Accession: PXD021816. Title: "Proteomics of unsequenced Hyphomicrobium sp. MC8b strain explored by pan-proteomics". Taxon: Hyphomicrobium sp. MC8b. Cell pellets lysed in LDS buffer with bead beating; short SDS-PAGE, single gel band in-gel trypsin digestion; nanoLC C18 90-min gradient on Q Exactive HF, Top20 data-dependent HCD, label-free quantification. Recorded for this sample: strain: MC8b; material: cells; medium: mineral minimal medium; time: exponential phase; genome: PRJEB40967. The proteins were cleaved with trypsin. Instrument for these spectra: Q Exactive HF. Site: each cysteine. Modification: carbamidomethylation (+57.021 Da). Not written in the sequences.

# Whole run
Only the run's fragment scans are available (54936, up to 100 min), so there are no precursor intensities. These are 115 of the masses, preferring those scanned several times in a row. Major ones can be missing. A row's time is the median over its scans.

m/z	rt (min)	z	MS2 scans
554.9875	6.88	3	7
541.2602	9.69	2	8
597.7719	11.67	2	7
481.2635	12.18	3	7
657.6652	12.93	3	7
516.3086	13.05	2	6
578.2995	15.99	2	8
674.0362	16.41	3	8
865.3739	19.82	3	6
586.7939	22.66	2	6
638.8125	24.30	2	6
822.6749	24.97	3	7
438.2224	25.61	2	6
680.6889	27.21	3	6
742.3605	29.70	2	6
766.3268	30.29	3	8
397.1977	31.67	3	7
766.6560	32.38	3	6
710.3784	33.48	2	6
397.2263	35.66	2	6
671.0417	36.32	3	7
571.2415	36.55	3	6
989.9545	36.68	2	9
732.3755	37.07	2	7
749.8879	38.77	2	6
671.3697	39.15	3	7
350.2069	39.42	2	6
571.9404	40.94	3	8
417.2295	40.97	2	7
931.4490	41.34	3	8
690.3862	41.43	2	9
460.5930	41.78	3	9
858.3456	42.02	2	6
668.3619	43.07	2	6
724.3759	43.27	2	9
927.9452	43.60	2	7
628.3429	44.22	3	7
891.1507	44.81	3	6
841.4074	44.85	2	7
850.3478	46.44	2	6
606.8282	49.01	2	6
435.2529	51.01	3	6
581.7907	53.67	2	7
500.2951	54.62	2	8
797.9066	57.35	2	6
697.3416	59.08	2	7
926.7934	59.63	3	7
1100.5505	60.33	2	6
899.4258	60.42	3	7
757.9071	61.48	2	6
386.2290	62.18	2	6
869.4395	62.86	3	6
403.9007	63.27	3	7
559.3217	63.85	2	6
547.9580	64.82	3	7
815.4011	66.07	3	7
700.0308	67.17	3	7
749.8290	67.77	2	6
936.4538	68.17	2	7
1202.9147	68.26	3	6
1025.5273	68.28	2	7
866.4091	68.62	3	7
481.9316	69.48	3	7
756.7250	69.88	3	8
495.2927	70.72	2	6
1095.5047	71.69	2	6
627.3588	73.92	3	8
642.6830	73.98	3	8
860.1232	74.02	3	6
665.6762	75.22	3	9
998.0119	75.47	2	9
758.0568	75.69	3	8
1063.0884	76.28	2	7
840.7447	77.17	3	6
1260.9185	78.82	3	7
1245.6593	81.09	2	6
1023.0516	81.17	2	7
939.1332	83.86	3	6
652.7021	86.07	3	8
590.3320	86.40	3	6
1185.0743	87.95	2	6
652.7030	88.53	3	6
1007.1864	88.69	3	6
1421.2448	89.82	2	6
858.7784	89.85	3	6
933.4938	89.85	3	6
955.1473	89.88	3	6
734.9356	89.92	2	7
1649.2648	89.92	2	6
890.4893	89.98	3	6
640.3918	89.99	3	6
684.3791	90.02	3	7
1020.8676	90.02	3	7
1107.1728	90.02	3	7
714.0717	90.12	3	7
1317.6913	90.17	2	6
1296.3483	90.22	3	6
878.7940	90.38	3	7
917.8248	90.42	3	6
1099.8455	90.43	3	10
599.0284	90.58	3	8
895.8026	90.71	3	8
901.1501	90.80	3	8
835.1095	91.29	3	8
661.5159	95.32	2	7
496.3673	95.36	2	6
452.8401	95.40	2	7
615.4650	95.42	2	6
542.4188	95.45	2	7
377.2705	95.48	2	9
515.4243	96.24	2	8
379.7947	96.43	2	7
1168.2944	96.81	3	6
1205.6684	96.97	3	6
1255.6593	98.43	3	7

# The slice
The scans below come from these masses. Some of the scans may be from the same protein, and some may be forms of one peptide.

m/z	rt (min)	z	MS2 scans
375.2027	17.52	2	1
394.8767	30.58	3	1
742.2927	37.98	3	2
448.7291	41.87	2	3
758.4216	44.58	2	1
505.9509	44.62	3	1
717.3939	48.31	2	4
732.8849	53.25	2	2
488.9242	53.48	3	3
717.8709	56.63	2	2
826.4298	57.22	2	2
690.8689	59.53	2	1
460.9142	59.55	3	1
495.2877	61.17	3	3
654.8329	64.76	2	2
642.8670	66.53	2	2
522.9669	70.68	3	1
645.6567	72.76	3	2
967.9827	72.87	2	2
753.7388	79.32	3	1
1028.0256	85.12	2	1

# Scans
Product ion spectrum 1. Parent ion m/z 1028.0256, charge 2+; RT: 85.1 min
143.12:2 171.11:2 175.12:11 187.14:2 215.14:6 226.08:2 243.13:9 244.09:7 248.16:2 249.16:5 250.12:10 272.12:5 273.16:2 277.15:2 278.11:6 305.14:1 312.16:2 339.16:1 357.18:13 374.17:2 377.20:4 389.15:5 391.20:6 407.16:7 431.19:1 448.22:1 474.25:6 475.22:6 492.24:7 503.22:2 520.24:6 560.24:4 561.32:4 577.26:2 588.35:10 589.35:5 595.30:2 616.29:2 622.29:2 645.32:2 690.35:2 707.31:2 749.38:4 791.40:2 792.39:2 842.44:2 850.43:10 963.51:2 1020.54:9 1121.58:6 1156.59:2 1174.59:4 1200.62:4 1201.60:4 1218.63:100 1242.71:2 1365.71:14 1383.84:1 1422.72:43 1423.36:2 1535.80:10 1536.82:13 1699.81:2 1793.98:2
Top candidate: IENYLGFPTGITGMALMAR
Posterior probability: 0.99
Labelled peaks: 175.12: y1+ +R, 377.20: y3+ +MA, 561.32: y5+ +AL, 749.38: y7+ +GM, 850.43: y8+ +T, 963.51: y9+ +I, 1020.54: y10+ +G, 1121.58: y11+ +T, 1218.63: y12+ +P, 1365.71: y13+ +F, 1422.72: y14+ +G, 1535.80: y15+ +L, 243.13: b2+ +IE, 357.18: b3+ +N, 520.24: b4+ +Y, 690.35: b6+ +LG, 1200.62: y12-H2O+, 1201.60: y12-NH3+, 339.16: b3-H2O+, 503.22: b4-NH3+, 616.29: b5-NH3+, 215.14: a2+, 492.24: a4+, 143.12: internal LG-CO, 171.11: internal LG, 226.08: internal EN-H2O, 244.09: internal EN, 249.16: internal YL-CO, 250.12: internal NY-CO, 277.15: internal YL, 278.11: internal NY, 389.15: internal ENY-H2O, 391.20: internal NYL, 407.16: internal ENY, 1536.82: y15+ M+1

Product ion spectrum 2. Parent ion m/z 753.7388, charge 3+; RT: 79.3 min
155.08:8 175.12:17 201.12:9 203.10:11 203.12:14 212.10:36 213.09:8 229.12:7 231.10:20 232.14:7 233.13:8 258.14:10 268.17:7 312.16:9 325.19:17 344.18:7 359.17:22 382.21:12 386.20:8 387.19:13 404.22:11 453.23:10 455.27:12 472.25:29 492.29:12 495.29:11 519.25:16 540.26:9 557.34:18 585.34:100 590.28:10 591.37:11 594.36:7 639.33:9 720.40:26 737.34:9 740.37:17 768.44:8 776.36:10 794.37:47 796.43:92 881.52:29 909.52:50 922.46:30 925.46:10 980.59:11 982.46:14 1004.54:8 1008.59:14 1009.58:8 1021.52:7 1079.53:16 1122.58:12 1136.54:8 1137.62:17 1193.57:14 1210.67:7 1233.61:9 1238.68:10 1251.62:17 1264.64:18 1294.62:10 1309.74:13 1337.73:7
Top candidate: none found

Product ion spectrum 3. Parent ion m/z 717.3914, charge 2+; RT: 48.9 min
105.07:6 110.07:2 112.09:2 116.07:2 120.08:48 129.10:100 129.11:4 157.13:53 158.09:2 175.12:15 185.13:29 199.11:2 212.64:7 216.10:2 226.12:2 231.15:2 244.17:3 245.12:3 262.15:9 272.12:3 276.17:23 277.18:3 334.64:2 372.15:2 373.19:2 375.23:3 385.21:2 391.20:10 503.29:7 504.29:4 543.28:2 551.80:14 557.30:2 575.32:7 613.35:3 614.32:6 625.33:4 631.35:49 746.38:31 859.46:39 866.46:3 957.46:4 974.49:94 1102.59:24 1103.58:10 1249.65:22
Top candidate: AIFKDIDQQLSR
Posterior probability: 0.99
Labelled peaks: 175.12: y1+ +R, 262.15: y2+ +S, 375.23: y3+ +L, 503.29: y4+ +Q, 631.35: y5+ +Q, 746.38: y6+ +D, 859.46: y7+ +I, 974.49: y8+ +D, 1102.59: y9+ +K, 551.80: y9++, 1249.65: y10+ +F, 625.33: y10++, 185.13: b2+ +AI, 575.32: b5+ +FKD, 158.09: y1-NH3+, 245.12: y2-NH3+, 614.32: y5-NH3+, 957.46: y8-NH3+, 543.28: y9-NH3++, 557.30: b5-H2O+, 157.13: a2+, 276.17: internal FK, 372.15: internal DQQ, 391.20: internal FKD, 112.09: Imm-R-NH3, 120.08: Imm-F, 129.11: Imm-R

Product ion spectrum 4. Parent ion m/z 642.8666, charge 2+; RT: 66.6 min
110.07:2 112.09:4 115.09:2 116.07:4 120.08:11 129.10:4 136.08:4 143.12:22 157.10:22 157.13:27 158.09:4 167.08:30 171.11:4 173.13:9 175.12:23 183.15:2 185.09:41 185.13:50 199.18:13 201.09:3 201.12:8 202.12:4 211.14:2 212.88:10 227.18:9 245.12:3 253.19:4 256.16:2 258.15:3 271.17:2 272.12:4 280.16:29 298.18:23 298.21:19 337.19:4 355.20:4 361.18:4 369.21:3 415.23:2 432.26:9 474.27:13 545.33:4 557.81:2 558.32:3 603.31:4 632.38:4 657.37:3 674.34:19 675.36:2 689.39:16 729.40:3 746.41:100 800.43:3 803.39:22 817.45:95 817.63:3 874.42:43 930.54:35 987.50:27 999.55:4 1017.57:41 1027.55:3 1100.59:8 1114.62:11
Top candidate: ALLIAEAELGER
Posterior probability: 0.90
Labelled peaks: 175.12: y1+ +R, 361.18: y3+ +GE, 474.27: y4+ +L, 603.31: y5+ +E, 674.34: y6+ +A, 803.39: y7+ +E, 874.42: y8+ +A, 987.50: y9+ +I, 1100.59: y10+ +L, 185.13: b2+ +AL, 298.21: b3+ +L, 158.09: y1-NH3+, 157.13: a2+, 272.12: internal AEA, 112.09: Imm-R-NH3

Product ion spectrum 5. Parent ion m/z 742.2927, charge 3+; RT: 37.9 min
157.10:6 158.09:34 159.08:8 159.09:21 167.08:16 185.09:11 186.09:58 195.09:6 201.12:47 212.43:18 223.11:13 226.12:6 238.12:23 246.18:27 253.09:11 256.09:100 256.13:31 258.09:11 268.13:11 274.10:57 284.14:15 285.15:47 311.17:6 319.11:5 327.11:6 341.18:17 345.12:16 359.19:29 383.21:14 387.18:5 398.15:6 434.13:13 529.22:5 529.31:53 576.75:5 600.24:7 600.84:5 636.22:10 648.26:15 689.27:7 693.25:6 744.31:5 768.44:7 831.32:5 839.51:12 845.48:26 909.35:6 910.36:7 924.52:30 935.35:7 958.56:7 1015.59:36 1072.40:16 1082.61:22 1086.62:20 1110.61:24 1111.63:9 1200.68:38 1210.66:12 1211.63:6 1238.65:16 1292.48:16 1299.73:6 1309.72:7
Top candidate: GTDICPSAMGYHNQGHDSYD
Posterior probability: 0.90
Labelled peaks: 636.22: y5+, 693.25: y6+ +G, 935.35: y8+ +NQ, 1072.40: y9+ +H, 1292.48: y11+ +GY, 159.08: b2+ +GT, 274.10: b3+ +D, 387.18: b4+ +I, 831.32: y15-NH3++, 256.09: b3-H2O+, 529.22: b5-H2O+, 238.12: internal PSA-H2O, 256.13: internal PSA, 327.11: internal CPS-H2O, 345.12: internal CPS

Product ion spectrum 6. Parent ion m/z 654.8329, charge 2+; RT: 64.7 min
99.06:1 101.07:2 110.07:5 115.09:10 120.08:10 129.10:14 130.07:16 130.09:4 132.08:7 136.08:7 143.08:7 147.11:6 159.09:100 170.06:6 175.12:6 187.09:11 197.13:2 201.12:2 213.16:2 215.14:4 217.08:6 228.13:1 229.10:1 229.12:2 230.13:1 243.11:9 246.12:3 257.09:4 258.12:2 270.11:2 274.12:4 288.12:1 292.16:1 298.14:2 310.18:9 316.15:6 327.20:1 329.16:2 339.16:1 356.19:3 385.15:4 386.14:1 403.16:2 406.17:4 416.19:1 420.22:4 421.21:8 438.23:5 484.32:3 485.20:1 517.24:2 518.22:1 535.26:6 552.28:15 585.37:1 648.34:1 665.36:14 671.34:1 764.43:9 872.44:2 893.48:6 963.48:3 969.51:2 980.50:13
Top candidate: AAWSEVLNQYK
Posterior probability: 0.99
Labelled peaks: 147.11: y1+ +K, 310.18: y2+ +Y, 438.23: y3+ +Q, 552.28: y4+ +N, 665.36: y5+ +L, 764.43: y6+ +V, 980.50: y8+ +SE, 143.08: b2+ +AA, 329.16: b3+ +W, 416.19: b4+ +S, 129.10: y1-H2O+, 130.09: y1-NH3+, 292.16: y2-H2O+, 420.22: y3-H2O+, 421.21: y3-NH3+, 535.26: y4-NH3+, 648.34: y5-NH3+, 963.48: y8-NH3+, 115.09: a2+, 201.12: internal EV-CO, 213.16: internal VL, 217.08: internal SE, 228.13: internal LN, 229.12: internal EV, 230.13: internal AW-CO, 243.11: internal NQ, 246.12: internal WS-CO, 258.12: internal AW, 274.12: internal WS, 298.14: internal SEV-H2O, 316.15: internal SEV, 327.20: internal VLN, 356.19: internal LNQ, 406.17: internal NQY, 101.07: Imm-Q, 136.08: Imm-Y, 159.09: Imm-W

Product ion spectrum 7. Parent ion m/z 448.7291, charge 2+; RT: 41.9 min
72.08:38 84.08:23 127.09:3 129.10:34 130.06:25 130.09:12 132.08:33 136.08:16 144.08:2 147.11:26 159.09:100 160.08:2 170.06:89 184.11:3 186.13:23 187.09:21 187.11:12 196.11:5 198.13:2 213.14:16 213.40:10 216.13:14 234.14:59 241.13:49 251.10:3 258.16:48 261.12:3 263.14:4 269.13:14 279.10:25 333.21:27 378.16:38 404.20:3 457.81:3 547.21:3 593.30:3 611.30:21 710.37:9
Top candidate: WVYDVSK
Posterior probability: 0.99
Labelled peaks: 147.11: y1+ +K, 234.14: y2+ +S, 333.21: y3+ +V, 611.30: y5+ +YD, 710.37: y6+ +V, 129.10: y1-H2O+, 130.09: y1-NH3+, 216.13: y2-H2O+, 593.30: y5-H2O+, 258.16: a2+, 187.11: internal VS, 251.10: internal YD-CO, 263.14: internal VY, 279.10: internal YD, 378.16: internal VYD, 72.08: Imm-V, 84.08: Imm-K-NH3, 136.08: Imm-Y, 159.09: Imm-W

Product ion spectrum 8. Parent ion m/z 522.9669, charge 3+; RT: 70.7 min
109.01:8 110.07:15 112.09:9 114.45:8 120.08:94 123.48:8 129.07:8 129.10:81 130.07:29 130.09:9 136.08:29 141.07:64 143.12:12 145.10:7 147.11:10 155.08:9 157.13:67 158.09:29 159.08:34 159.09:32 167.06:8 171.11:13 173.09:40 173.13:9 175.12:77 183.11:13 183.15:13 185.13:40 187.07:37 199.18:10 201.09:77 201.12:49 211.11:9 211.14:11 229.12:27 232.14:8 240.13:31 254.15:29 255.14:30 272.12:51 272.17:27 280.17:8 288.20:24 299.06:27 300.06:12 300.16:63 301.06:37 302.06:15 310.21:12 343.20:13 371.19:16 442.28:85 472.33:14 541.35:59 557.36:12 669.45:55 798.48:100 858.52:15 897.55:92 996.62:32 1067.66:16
Top candidate: ADLAEAVVEKVGLPR
Posterior probability: 0.99
Labelled peaks: 175.12: y1+ +R, 272.17: y2+ +P, 442.28: y4+ +GL, 541.35: y5+ +V, 669.45: y6+ +K, 798.48: y7+ +E, 897.55: y8+ +V, 996.62: y9+ +V, 1067.66: y10+ +A, 187.07: b2+ +AD, 300.16: b3+ +L, 371.19: b4+ +A, 158.09: y1-NH3+, 255.14: y2-NH3+, 159.08: a2+, 343.20: a4+, 143.12: internal AV-CO, 157.13: internal LA-CO, 171.11: internal AV, 173.09: internal AE-CO, 183.15: internal LP-CO, 185.13: internal LA, 201.09: internal AE, 201.12: internal DL-CO, 211.14: internal LP, 229.12: internal DL, 272.12: internal AEA, 112.09: Imm-R-NH3

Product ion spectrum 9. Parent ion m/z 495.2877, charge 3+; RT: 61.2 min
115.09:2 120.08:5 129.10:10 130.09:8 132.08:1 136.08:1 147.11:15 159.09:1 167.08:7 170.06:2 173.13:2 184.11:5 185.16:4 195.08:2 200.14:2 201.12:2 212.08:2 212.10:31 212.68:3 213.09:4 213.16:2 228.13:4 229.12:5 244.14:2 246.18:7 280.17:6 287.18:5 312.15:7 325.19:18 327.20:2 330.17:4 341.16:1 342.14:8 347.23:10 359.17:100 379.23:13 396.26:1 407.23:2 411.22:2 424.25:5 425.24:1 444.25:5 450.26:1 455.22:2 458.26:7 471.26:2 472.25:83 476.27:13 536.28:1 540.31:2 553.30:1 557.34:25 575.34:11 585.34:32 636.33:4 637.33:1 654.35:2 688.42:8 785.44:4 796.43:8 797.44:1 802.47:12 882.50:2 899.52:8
Top candidate: RSDLIPNLVE[Methyl]SVK
Posterior probability: 0.50
Labelled peaks: 147.11: y1+ +K, 246.18: y2+ +V, 476.27: y4+ +E[Methyl]S, 575.34: y5+ +V, 688.42: y6+ +L, 802.47: y7+ +N, 899.52: y8+ +P, 450.26: y8++, 244.14: b2+ +RS, 359.17: b3+ +D, 472.25: b4+ +L, 585.34: b5+ +I, 796.43: b7+ +PN, 129.10: y1-H2O+, 130.09: y1-NH3+, 458.26: y4-H2O+, 785.44: y7-NH3+, 882.50: y8-NH3+, 341.16: b3-H2O+, 342.14: b3-NH3+, 455.22: b4-NH3+, 444.25: a4+, 557.34: a5+, 184.11: internal PN-CO, 185.16: internal LV-CO, 200.14: internal NL-CO, 201.12: internal DL-CO, 212.10: internal PN, 213.16: internal LV, 228.13: internal NL, 229.12: internal DL, 312.15: internal VE[Methyl]S-H2O, 325.19: internal IPN, 327.20: internal NLV, 330.17: internal VE[Methyl]S, 424.25: internal PNLV, 654.35: internal PNLVE[Methyl]S

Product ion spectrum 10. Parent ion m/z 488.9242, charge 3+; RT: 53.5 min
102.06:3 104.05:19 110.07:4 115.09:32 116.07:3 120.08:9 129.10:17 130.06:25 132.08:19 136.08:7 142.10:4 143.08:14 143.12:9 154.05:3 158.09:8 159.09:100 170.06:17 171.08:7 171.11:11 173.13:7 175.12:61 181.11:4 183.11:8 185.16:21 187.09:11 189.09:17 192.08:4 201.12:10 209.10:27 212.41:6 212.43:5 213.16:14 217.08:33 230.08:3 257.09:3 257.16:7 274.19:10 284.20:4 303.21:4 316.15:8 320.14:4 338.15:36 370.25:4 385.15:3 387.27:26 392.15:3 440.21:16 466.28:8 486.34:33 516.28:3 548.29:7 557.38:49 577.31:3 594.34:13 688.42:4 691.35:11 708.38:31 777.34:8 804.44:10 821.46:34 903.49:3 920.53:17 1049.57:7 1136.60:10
Compared with scan 6, this peptide measures about 156.10 Da heavier. Recurring here: that scan's b2+. Moved by the same mass: scan 6's y1+ to 303.21 (y2+ here), y2+ to 466.28 (y3+ here), y3+ to 594.34 (y4+ here), y4+ to 708.38 (y5+ here), y5+ to 821.46 (y6+ here).
Top candidate: AAWSEVLNQYKR
Posterior probability: 0.99
Labelled peaks: 175.12: y1+ +R, 303.21: y2+ +K, 466.28: y3+ +Y, 594.34: y4+ +Q, 708.38: y5+ +N, 821.46: y6+ +L, 920.53: y7+ +V, 1049.57: y8+ +E, 1136.60: y9+ +S, 143.08: b2+ +AA, 158.09: y1-NH3+, 577.31: y4-NH3+, 691.35: y5-NH3+, 804.44: y6-NH3+, 516.28: y8-H2O++, 115.09: a2+, 185.16: internal VL-CO, 189.09: internal SE-CO, 213.16: internal VL, 217.08: internal SE, 316.15: internal SEV, 102.06: Imm-E, 136.08: Imm-Y, 159.09: Imm-W

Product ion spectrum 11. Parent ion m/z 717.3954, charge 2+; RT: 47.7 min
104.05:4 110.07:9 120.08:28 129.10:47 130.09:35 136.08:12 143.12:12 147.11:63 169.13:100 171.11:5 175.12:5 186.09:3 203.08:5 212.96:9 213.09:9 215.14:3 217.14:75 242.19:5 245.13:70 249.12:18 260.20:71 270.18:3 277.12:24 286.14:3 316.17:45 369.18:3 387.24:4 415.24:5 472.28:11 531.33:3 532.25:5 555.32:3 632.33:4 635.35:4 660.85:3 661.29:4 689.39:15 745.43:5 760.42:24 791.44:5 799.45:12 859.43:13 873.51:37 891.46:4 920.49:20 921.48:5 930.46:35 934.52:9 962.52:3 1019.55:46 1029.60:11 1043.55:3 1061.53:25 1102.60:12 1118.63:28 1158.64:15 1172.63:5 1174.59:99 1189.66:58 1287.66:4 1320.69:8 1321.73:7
Top candidate: LMAVVERYPDIK
Posterior probability: 0.99
Labelled peaks: 147.11: y1+ +K, 260.20: y2+ +I, 472.28: y4+ +PD, 635.35: y5+ +Y, 791.44: y6+ +R, 920.49: y7+ +E, 1019.55: y8+ +V, 1118.63: y9+ +V, 1189.66: y10+ +A, 1320.69: y11+ +M, 660.85: y11++, 245.13: b2+ +LM, 316.17: b3+ +A, 415.24: b4+ +V, 799.45: b7+ +VER, 962.52: b8+ +Y, 1174.59: b10+ +PD, 1287.66: b11+ +I, 129.10: y1-H2O+, 130.09: y1-NH3+, 242.19: y2-H2O+, 1172.63: y10-NH3+, 217.14: a2+, 387.24: a4+, 934.52: a8+, 143.12: internal AV-CO, 171.11: internal AV, 203.08: internal MA, 213.09: internal PD, 270.18: internal AVV, 532.25: internal RYPD, 104.05: Imm-M, 136.08: Imm-Y

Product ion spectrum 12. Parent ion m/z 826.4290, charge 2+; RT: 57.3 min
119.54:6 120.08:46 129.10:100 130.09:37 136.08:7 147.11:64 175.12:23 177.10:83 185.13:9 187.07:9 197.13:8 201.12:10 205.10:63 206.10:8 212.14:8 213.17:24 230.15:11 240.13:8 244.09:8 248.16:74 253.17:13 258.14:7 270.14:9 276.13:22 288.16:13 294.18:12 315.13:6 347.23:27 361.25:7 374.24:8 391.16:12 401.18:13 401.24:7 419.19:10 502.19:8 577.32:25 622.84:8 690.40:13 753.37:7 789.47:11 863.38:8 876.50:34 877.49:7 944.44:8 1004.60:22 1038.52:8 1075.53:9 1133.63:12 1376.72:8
Top candidate: no peptide assigned

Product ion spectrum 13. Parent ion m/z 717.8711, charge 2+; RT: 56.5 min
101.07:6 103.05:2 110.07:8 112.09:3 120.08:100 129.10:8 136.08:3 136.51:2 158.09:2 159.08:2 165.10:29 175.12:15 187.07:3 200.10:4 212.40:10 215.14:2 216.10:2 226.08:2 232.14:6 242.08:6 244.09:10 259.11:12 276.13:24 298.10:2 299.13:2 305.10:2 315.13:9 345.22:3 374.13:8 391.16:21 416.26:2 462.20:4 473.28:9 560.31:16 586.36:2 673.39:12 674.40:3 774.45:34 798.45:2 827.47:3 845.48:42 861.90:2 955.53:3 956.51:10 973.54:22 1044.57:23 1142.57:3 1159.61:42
Top candidate: FQDAQATLSGALGR
Posterior probability: 0.99
Labelled peaks: 175.12: y1+ +R, 232.14: y2+ +G, 345.22: y3+ +L, 416.26: y4+ +A, 473.28: y5+ +G, 560.31: y6+ +S, 673.39: y7+ +L, 774.45: y8+ +T, 845.48: y9+ +A, 973.54: y10+ +Q, 1044.57: y11+ +A, 1159.61: y12+ +D, 276.13: b2+ +FQ, 391.16: b3+ +D, 462.20: b4+ +A, 158.09: y1-NH3+, 827.47: y9-H2O+, 955.53: y10-H2O+, 956.51: y10-NH3+, 1142.57: y12-NH3+, 259.11: b2-NH3+, 374.13: b3-NH3+, 159.08: internal DA-CO, 187.07: internal DA, 200.10: internal AQ, 215.14: internal TL, 216.10: internal SGA, 244.09: internal QD, 315.13: internal QDA, 101.07: Imm-Q, 112.09: Imm-R-NH3, 120.08: Imm-F

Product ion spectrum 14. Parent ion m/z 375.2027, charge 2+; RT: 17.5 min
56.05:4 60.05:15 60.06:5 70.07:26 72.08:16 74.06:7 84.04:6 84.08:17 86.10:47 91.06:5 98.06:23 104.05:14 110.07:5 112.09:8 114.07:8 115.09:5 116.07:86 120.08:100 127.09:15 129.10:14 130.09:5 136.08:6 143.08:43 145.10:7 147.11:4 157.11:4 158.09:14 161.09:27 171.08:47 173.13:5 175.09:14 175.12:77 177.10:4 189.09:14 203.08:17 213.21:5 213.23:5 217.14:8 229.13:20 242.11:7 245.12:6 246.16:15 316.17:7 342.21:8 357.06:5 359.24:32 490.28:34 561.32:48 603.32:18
Top candidate: STAMLAR
Posterior probability: 0.99
Labelled peaks: 175.12: y1+ +R, 246.16: y2+ +A, 359.24: y3+ +L, 490.28: y4+ +M, 561.32: y5+ +A, 189.09: b2+ +ST, 157.11: y1-H2O+, 158.09: y1-NH3+, 229.13: y2-NH3+, 342.21: y3-NH3+, 171.08: b2-H2O+, 242.11: b3-H2O+, 60.05: a1+, 161.09: a2+, 175.09: internal AM-CO, 203.08: internal AM, 316.17: internal AML, 74.06: Imm-T, 86.10: Imm-L/I, 104.05: Imm-M, 112.09: Imm-R-NH3

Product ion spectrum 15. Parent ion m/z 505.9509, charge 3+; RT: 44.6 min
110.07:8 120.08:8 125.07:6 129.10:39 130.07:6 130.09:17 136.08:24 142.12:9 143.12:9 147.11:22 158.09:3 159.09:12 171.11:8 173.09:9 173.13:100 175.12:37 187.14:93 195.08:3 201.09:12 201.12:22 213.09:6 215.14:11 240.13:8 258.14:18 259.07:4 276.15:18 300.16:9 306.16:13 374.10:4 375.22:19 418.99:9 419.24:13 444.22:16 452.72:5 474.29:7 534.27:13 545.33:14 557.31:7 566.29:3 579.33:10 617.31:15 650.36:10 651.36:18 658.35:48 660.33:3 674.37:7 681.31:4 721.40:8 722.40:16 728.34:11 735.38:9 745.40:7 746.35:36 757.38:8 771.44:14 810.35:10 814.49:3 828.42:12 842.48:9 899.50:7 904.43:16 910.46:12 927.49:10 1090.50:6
Top candidate: TLTRADLAEAVVEK
Posterior probability: 0.99
Labelled peaks: 147.11: y1+ +K, 276.15: y2+ +E, 375.22: y3+ +V, 474.29: y4+ +V, 545.33: y5+ +A, 674.37: y6+ +E, 745.40: y7+ +A, 215.14: b2+ +TL, 658.35: b6+, 771.44: b7+ +L, 842.48: b8+ +A, 129.10: y1-H2O+, 130.09: y1-NH3+, 258.14: y2-H2O+, 130.07: y2-NH3++, 187.14: a2+, 300.16: internal ADL, 444.22: internal TRAD

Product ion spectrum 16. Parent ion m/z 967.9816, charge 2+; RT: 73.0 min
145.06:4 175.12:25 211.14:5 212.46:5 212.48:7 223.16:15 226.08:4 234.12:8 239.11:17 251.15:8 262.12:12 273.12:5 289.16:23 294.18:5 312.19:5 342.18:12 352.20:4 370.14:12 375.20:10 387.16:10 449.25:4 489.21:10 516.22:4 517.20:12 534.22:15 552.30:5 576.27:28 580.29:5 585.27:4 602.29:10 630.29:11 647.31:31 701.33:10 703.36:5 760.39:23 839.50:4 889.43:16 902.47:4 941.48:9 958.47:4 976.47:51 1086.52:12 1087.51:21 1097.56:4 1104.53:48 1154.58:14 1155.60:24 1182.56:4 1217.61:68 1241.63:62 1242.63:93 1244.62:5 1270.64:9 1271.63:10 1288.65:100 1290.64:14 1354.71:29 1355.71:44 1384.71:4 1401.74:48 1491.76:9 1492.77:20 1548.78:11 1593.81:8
Top candidate: SGQNFLALQSELAGTENR
Posterior probability: 0.99
Labelled peaks: 175.12: y1+ +R, 289.16: y2+ +N, 576.27: y5+ +GTE, 760.39: y7+ +LA, 889.43: y8+ +E, 976.47: y9+ +S, 1104.53: y10+ +Q, 1217.61: y11+ +L, 1401.74: y13+ +LA, 1548.78: y14+ +F, 145.06: b2+ +SG, 273.12: b3+ +Q, 387.16: b4+ +N, 534.22: b5+ +F, 647.31: b6+ +L, 1288.65: b12+, 958.47: y9-H2O+, 1086.52: y10-H2O+, 1087.51: y10-NH3+, 1384.71: y13-NH3+, 370.14: b4-NH3+, 516.22: b5-H2O+, 517.20: b5-NH3+, 630.29: b6-NH3+, 701.33: b7-NH3+, 941.48: b9-H2O+, 1270.64: b12-H2O+, 1271.63: b12-NH3+, 234.12: internal NF-CO, 262.12: internal NF, 375.20: internal NFL

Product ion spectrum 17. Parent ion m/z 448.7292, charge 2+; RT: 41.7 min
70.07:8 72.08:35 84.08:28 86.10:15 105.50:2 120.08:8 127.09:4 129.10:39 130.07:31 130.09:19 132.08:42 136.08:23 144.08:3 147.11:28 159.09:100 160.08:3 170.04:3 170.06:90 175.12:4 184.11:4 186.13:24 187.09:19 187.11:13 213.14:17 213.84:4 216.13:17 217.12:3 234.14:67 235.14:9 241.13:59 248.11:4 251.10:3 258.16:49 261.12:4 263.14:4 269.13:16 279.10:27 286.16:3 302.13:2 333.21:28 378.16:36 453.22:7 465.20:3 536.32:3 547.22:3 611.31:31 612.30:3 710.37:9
The same precursor as scan 7 and at about the same time. Shared peaks include that scan's y1+, y2+, y3+, y5+ and y6+.
Top candidate: WVYDVSK
Posterior probability: 0.99
Labelled peaks: 147.11: y1+ +K, 234.14: y2+ +S, 333.21: y3+ +V, 611.31: y5+ +YD, 710.37: y6+ +V, 286.16: b2+ +WV, 129.10: y1-H2O+, 130.09: y1-NH3+, 216.13: y2-H2O+, 217.12: y2-NH3+, 258.16: a2+, 187.11: internal VS, 235.14: internal VY-CO, 251.10: internal YD-CO, 263.14: internal VY, 279.10: internal YD, 302.13: internal DVS, 378.16: internal VYD, 465.20: internal YDVS, 72.08: Imm-V, 84.08: Imm-K-NH3, 136.08: Imm-Y, 159.09: Imm-W

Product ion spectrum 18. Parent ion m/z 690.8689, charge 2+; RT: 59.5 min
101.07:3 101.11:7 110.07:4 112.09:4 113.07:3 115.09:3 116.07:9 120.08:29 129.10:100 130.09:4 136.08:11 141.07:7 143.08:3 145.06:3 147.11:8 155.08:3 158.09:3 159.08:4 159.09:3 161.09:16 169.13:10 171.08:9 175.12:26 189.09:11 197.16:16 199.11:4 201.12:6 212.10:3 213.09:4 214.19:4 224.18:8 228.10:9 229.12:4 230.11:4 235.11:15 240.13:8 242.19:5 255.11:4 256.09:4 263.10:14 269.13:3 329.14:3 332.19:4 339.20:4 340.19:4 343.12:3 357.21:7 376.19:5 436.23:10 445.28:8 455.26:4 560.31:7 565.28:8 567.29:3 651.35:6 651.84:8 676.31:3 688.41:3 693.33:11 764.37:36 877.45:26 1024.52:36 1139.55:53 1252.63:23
Top candidate: KLDFLAQEFNR
Posterior probability: 0.99
Labelled peaks: 175.12: y1+ +R, 436.23: y3+ +FN, 565.28: y4+ +E, 693.33: y5+ +Q, 764.37: y6+ +A, 877.45: y7+ +L, 1024.52: y8+ +F, 1139.55: y9+ +D, 1252.63: y10+ +L, 242.19: b2+ +KL, 357.21: b3+ +D, 688.41: b6+ +FLA, 158.09: y1-NH3+, 676.31: y5-NH3+, 224.18: b2-H2O+, 339.20: b3-H2O+, 340.19: b3-NH3+, 101.11: a1+, 214.19: a2+, 201.12: internal LD-CO, 229.12: internal LD, 235.11: internal DF-CO, 263.10: internal DF, 329.14: internal AQE, 376.19: internal LDF, 101.07: Imm-Q, 112.09: Imm-R-NH3, 120.08: Imm-F

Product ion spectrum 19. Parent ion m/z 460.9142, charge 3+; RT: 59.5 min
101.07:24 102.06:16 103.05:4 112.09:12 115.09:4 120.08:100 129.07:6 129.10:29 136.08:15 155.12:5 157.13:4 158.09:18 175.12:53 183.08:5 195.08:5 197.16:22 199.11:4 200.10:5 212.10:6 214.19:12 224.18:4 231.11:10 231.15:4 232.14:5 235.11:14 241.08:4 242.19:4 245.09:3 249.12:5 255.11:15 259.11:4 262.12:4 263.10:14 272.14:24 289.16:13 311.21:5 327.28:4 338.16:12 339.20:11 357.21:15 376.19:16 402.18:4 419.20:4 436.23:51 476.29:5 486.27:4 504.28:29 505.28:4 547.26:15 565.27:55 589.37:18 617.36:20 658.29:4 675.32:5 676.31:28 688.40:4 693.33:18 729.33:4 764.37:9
The same neutral mass as scan 18, at another charge and at about the same time. Recurring here: scan 18's b2+, b3+, b6+, y1+, y3+, y4+, y5+ and y6+.
Top candidate: KLDFLAQEFNR
Posterior probability: 0.99
Labelled peaks: 175.12: y1+ +R, 289.16: y2+ +N, 436.23: y3+ +F, 565.27: y4+ +E, 693.33: y5+ +Q, 764.37: y6+ +A, 242.19: b2+ +KL, 357.21: b3+ +D, 504.28: b4+ +F, 617.36: b5+ +L, 688.40: b6+ +A, 158.09: y1-NH3+, 272.14: y2-NH3+, 419.20: y3-NH3+, 547.26: y4-H2O+, 675.32: y5-H2O+, 676.31: y5-NH3+, 338.16: y5-H2O++, 224.18: b2-H2O+, 339.20: b3-H2O+, 486.27: b4-H2O+, 214.19: a2+, 476.29: a4+, 589.37: a5+, 200.10: internal AQ, 235.11: internal DF-CO, 262.12: internal FN, 263.10: internal DF, 376.19: internal LDF, 101.07: Imm-Q, 102.06: Imm-E, 112.09: Imm-R-NH3, 120.08: Imm-F

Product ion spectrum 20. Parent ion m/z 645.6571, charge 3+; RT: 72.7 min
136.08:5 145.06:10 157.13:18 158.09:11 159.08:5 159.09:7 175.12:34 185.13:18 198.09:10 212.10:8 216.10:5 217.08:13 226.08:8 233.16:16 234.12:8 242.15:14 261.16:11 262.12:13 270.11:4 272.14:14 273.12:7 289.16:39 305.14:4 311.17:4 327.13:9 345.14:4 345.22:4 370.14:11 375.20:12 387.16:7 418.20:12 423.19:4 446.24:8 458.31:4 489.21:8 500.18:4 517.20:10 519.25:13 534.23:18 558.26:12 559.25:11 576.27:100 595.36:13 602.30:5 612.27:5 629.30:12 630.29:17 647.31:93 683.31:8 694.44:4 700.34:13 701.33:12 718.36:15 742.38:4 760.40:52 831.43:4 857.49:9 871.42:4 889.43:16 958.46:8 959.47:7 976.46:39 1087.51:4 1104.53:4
Same neutral mass as scan 16, at another charge and at about the same time. Shared peaks include that scan's b6+, y1+, y2+, y5+, y7+, y8+, y9+ and y10+.
Top candidate: SGQNFLALQSELAGTENR
Posterior probability: 0.99
Labelled peaks: 175.12: y1+ +R, 289.16: y2+ +N, 418.20: y3+ +E, 519.25: y4+ +T, 576.27: y5+ +G, 760.40: y7+ +LA, 889.43: y8+ +E, 976.46: y9+ +S, 1104.53: y10+ +Q, 145.06: b2+ +SG, 273.12: b3+ +Q, 387.16: b4+ +N, 534.23: b5+ +F, 647.31: b6+ +L, 718.36: b7+ +A, 831.43: b8+ +L, 158.09: y1-NH3+, 272.14: y2-NH3+, 558.26: y5-H2O+, 559.25: y5-NH3+, 742.38: y7-H2O+, 871.42: y8-H2O+, 958.46: y9-H2O+, 1087.51: y10-NH3+, 370.14: b4-NH3+, 517.20: b5-NH3+, 629.30: b6-H2O+, 630.29: b6-NH3+, 700.34: b7-H2O+, 701.33: b7-NH3+, 157.13: internal LA-CO, 159.08: internal GT, 185.13: internal LA, 198.09: internal QS-H2O, 216.10: internal QS, 217.08: internal SE, 233.16: internal FL-CO, 234.12: internal NF-CO, 242.15: internal LQ, 261.16: internal FL, 262.12: internal NF, 327.13: internal QSE-H2O, 345.14: internal QSE, 375.20: internal NFL, 446.24: internal NFLA

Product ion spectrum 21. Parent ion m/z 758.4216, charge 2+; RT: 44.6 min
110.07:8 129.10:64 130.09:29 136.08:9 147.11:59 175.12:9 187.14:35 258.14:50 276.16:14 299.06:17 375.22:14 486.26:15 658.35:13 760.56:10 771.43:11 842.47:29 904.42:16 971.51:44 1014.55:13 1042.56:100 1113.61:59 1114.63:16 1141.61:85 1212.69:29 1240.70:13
The same neutral mass as scan 15, in a different charge state and at about the same time. Shared peaks include scan 15's b6+, b7+, b8+, y1+, y2+ and y3+.
Top candidate: TLTRADLAEAVVEK
Posterior probability: 0.99
Labelled peaks: 147.11: y1+ +K, 276.16: y2+ +E, 375.22: y3+ +V, 658.35: b6+, 771.43: b7+ +L, 842.47: b8+ +A, 971.51: b9+ +E, 486.26: b9++, 1042.56: b10+ +A, 1141.61: b11+ +V, 1240.70: b12+ +V, 129.10: y1-H2O+, 130.09: y1-NH3+, 258.14: y2-H2O+, 187.14: a2+, 1014.55: a10+, 1212.69: a12+

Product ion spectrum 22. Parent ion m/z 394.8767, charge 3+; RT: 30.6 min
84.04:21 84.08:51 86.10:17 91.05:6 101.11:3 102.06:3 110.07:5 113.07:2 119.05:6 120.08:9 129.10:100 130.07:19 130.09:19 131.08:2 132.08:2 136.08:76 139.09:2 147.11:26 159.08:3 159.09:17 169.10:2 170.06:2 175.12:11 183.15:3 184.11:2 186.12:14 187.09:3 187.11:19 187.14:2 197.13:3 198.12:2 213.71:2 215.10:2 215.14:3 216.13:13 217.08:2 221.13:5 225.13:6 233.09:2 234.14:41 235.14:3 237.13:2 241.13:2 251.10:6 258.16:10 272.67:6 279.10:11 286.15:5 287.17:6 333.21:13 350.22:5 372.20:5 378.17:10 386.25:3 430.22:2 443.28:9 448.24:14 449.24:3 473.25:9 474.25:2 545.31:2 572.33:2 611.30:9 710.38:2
Relative to scan 17, this peptide measures about 286.16 Da heavier. The peaks in common include that scan's y1+, y2+, y3+, y5+ and y6+. Moved by the same mass: scan 17's b2+ to 572.33 (b5+ here).
Top candidate: TGKWVYDVSK
Posterior probability: 0.99
Labelled peaks: 147.11: y1+ +K, 234.14: y2+ +S, 333.21: y3+ +V, 448.24: y4+ +D, 611.30: y5+ +Y, 710.38: y6+ +V, 159.08: b2+ +TG, 287.17: b3+ +K, 473.25: b4+ +W, 572.33: b5+ +V, 129.10: y1-H2O+, 130.09: y1-NH3+, 216.13: y2-H2O+, 430.22: y4-H2O+, 131.08: a2+, 372.20: internal GKW, 378.17: internal VYD, 84.08: Imm-K-NH3, 101.11: Imm-K, 136.08: Imm-Y, 159.09: Imm-W

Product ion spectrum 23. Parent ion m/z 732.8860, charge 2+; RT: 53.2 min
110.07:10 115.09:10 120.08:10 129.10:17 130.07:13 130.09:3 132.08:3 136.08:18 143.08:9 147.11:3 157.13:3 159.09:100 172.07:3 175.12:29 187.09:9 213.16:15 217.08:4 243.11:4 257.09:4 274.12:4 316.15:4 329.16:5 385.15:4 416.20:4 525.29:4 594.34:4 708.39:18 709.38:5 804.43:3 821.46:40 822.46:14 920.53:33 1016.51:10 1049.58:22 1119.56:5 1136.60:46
Same neutral mass as scan 10, at another charge and at about the same time. Shared peaks include scan 10's b2+, y1+, y4+, y5+, y6+, y7+, y8+ and y9+.
Top candidate: AAWSEVLNQYKR
Posterior probability: 0.99
Labelled peaks: 175.12: y1+ +R, 594.34: y4+ +QYK, 708.39: y5+ +N, 821.46: y6+ +L, 920.53: y7+ +V, 1049.58: y8+ +E, 525.29: y8++, 1136.60: y9+ +S, 143.08: b2+ +AA, 329.16: b3+ +W, 416.20: b4+ +S, 804.43: y6-NH3+, 115.09: a2+, 213.16: internal VL, 217.08: internal SE, 243.11: internal NQ, 274.12: internal WS, 316.15: internal SEV, 136.08: Imm-Y, 159.09: Imm-W

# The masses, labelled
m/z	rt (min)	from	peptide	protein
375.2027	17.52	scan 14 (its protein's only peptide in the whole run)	STAMLAR	pyrD (rests on one peptide)
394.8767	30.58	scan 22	TGKWVYDVSK	Methanol dehydrogenase [cytochrome c] subunit 2 (A0A1I7NHA7)
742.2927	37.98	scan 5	GTDICPSAMGYHNQGHDSYD	-
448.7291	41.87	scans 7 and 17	WVYDVSK	Methanol dehydrogenase [cytochrome c] subunit 2 (A0A1I7NHA7)
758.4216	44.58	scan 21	TLTRADLAEAVVEK	ihfA
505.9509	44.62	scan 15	TLTRADLAEAVVEK	ihfA
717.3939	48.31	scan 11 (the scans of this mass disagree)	LMAVVERYPDIK	LemA family protein (N0B8K9)
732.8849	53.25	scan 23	AAWSEVLNQYKR	LemA family protein (N0B8K9)
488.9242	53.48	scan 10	AAWSEVLNQYKR	LemA family protein (N0B8K9)
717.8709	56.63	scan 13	FQDAQATLSGALGR	a variant or close relative of LemA family protein (N0B8K9)
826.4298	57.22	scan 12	unlabelled	-
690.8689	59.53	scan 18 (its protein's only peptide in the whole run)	KLDFLAQEFNR	YicC family protein (N0B434) (rests on one peptide)
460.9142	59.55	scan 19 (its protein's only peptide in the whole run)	KLDFLAQEFNR	YicC family protein (N0B434) (rests on one peptide)
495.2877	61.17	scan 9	RSDLIPNLVE[Methyl]SVK (uncertain)	LemA family protein (N0B8K9), if the peptide is right
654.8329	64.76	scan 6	AAWSEVLNQYK	LemA family protein (N0B8K9)
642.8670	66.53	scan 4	ALLIAEAELGER	Thioredoxin reductase (A0A1I7N5T9)
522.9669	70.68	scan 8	ADLAEAVVEKVGLPR	ihfA
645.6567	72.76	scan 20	SGQNFLALQSELAGTENR	LemA family protein (N0B8K9)
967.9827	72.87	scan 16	SGQNFLALQSELAGTENR	LemA family protein (N0B8K9)
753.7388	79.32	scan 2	unlabelled	-
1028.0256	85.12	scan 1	IENYLGFPTGITGMALMAR	Thioredoxin reductase (A0A1I7N5T9)

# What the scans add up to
- Scans 1 and 4: 2 peptides of Thioredoxin reductase (SAMN04488557_1394, A0A1I7N5T9, Hyphomicrobium facile). These scans cover residues 116-127 and 275-293 of its 558 residues.
- Scans 6, 10, 11, 13, 16, 20 and 23: 5 peptides of LemA family protein (HYPDE_41403, N0B8K9, Hyphomicrobium denitrificans) or of its close relatives. Scan 9 may belong here too.
- Scans 7, 17 and 22: 2 peptides of Methanol dehydrogenase [cytochrome c] subunit 2 (SAMN04488557_2196, A0A1I7NHA7, Hyphomicrobium facile). These scans cover residues 90-99 of its 100 residues.
- Scans 8, 15 and 21: 2 peptides of Integration host factor subunit alpha (ihfA, A0A1I7NE67, Hyphomicrobium facile). These scans cover residues 5-23 of its 101 residues.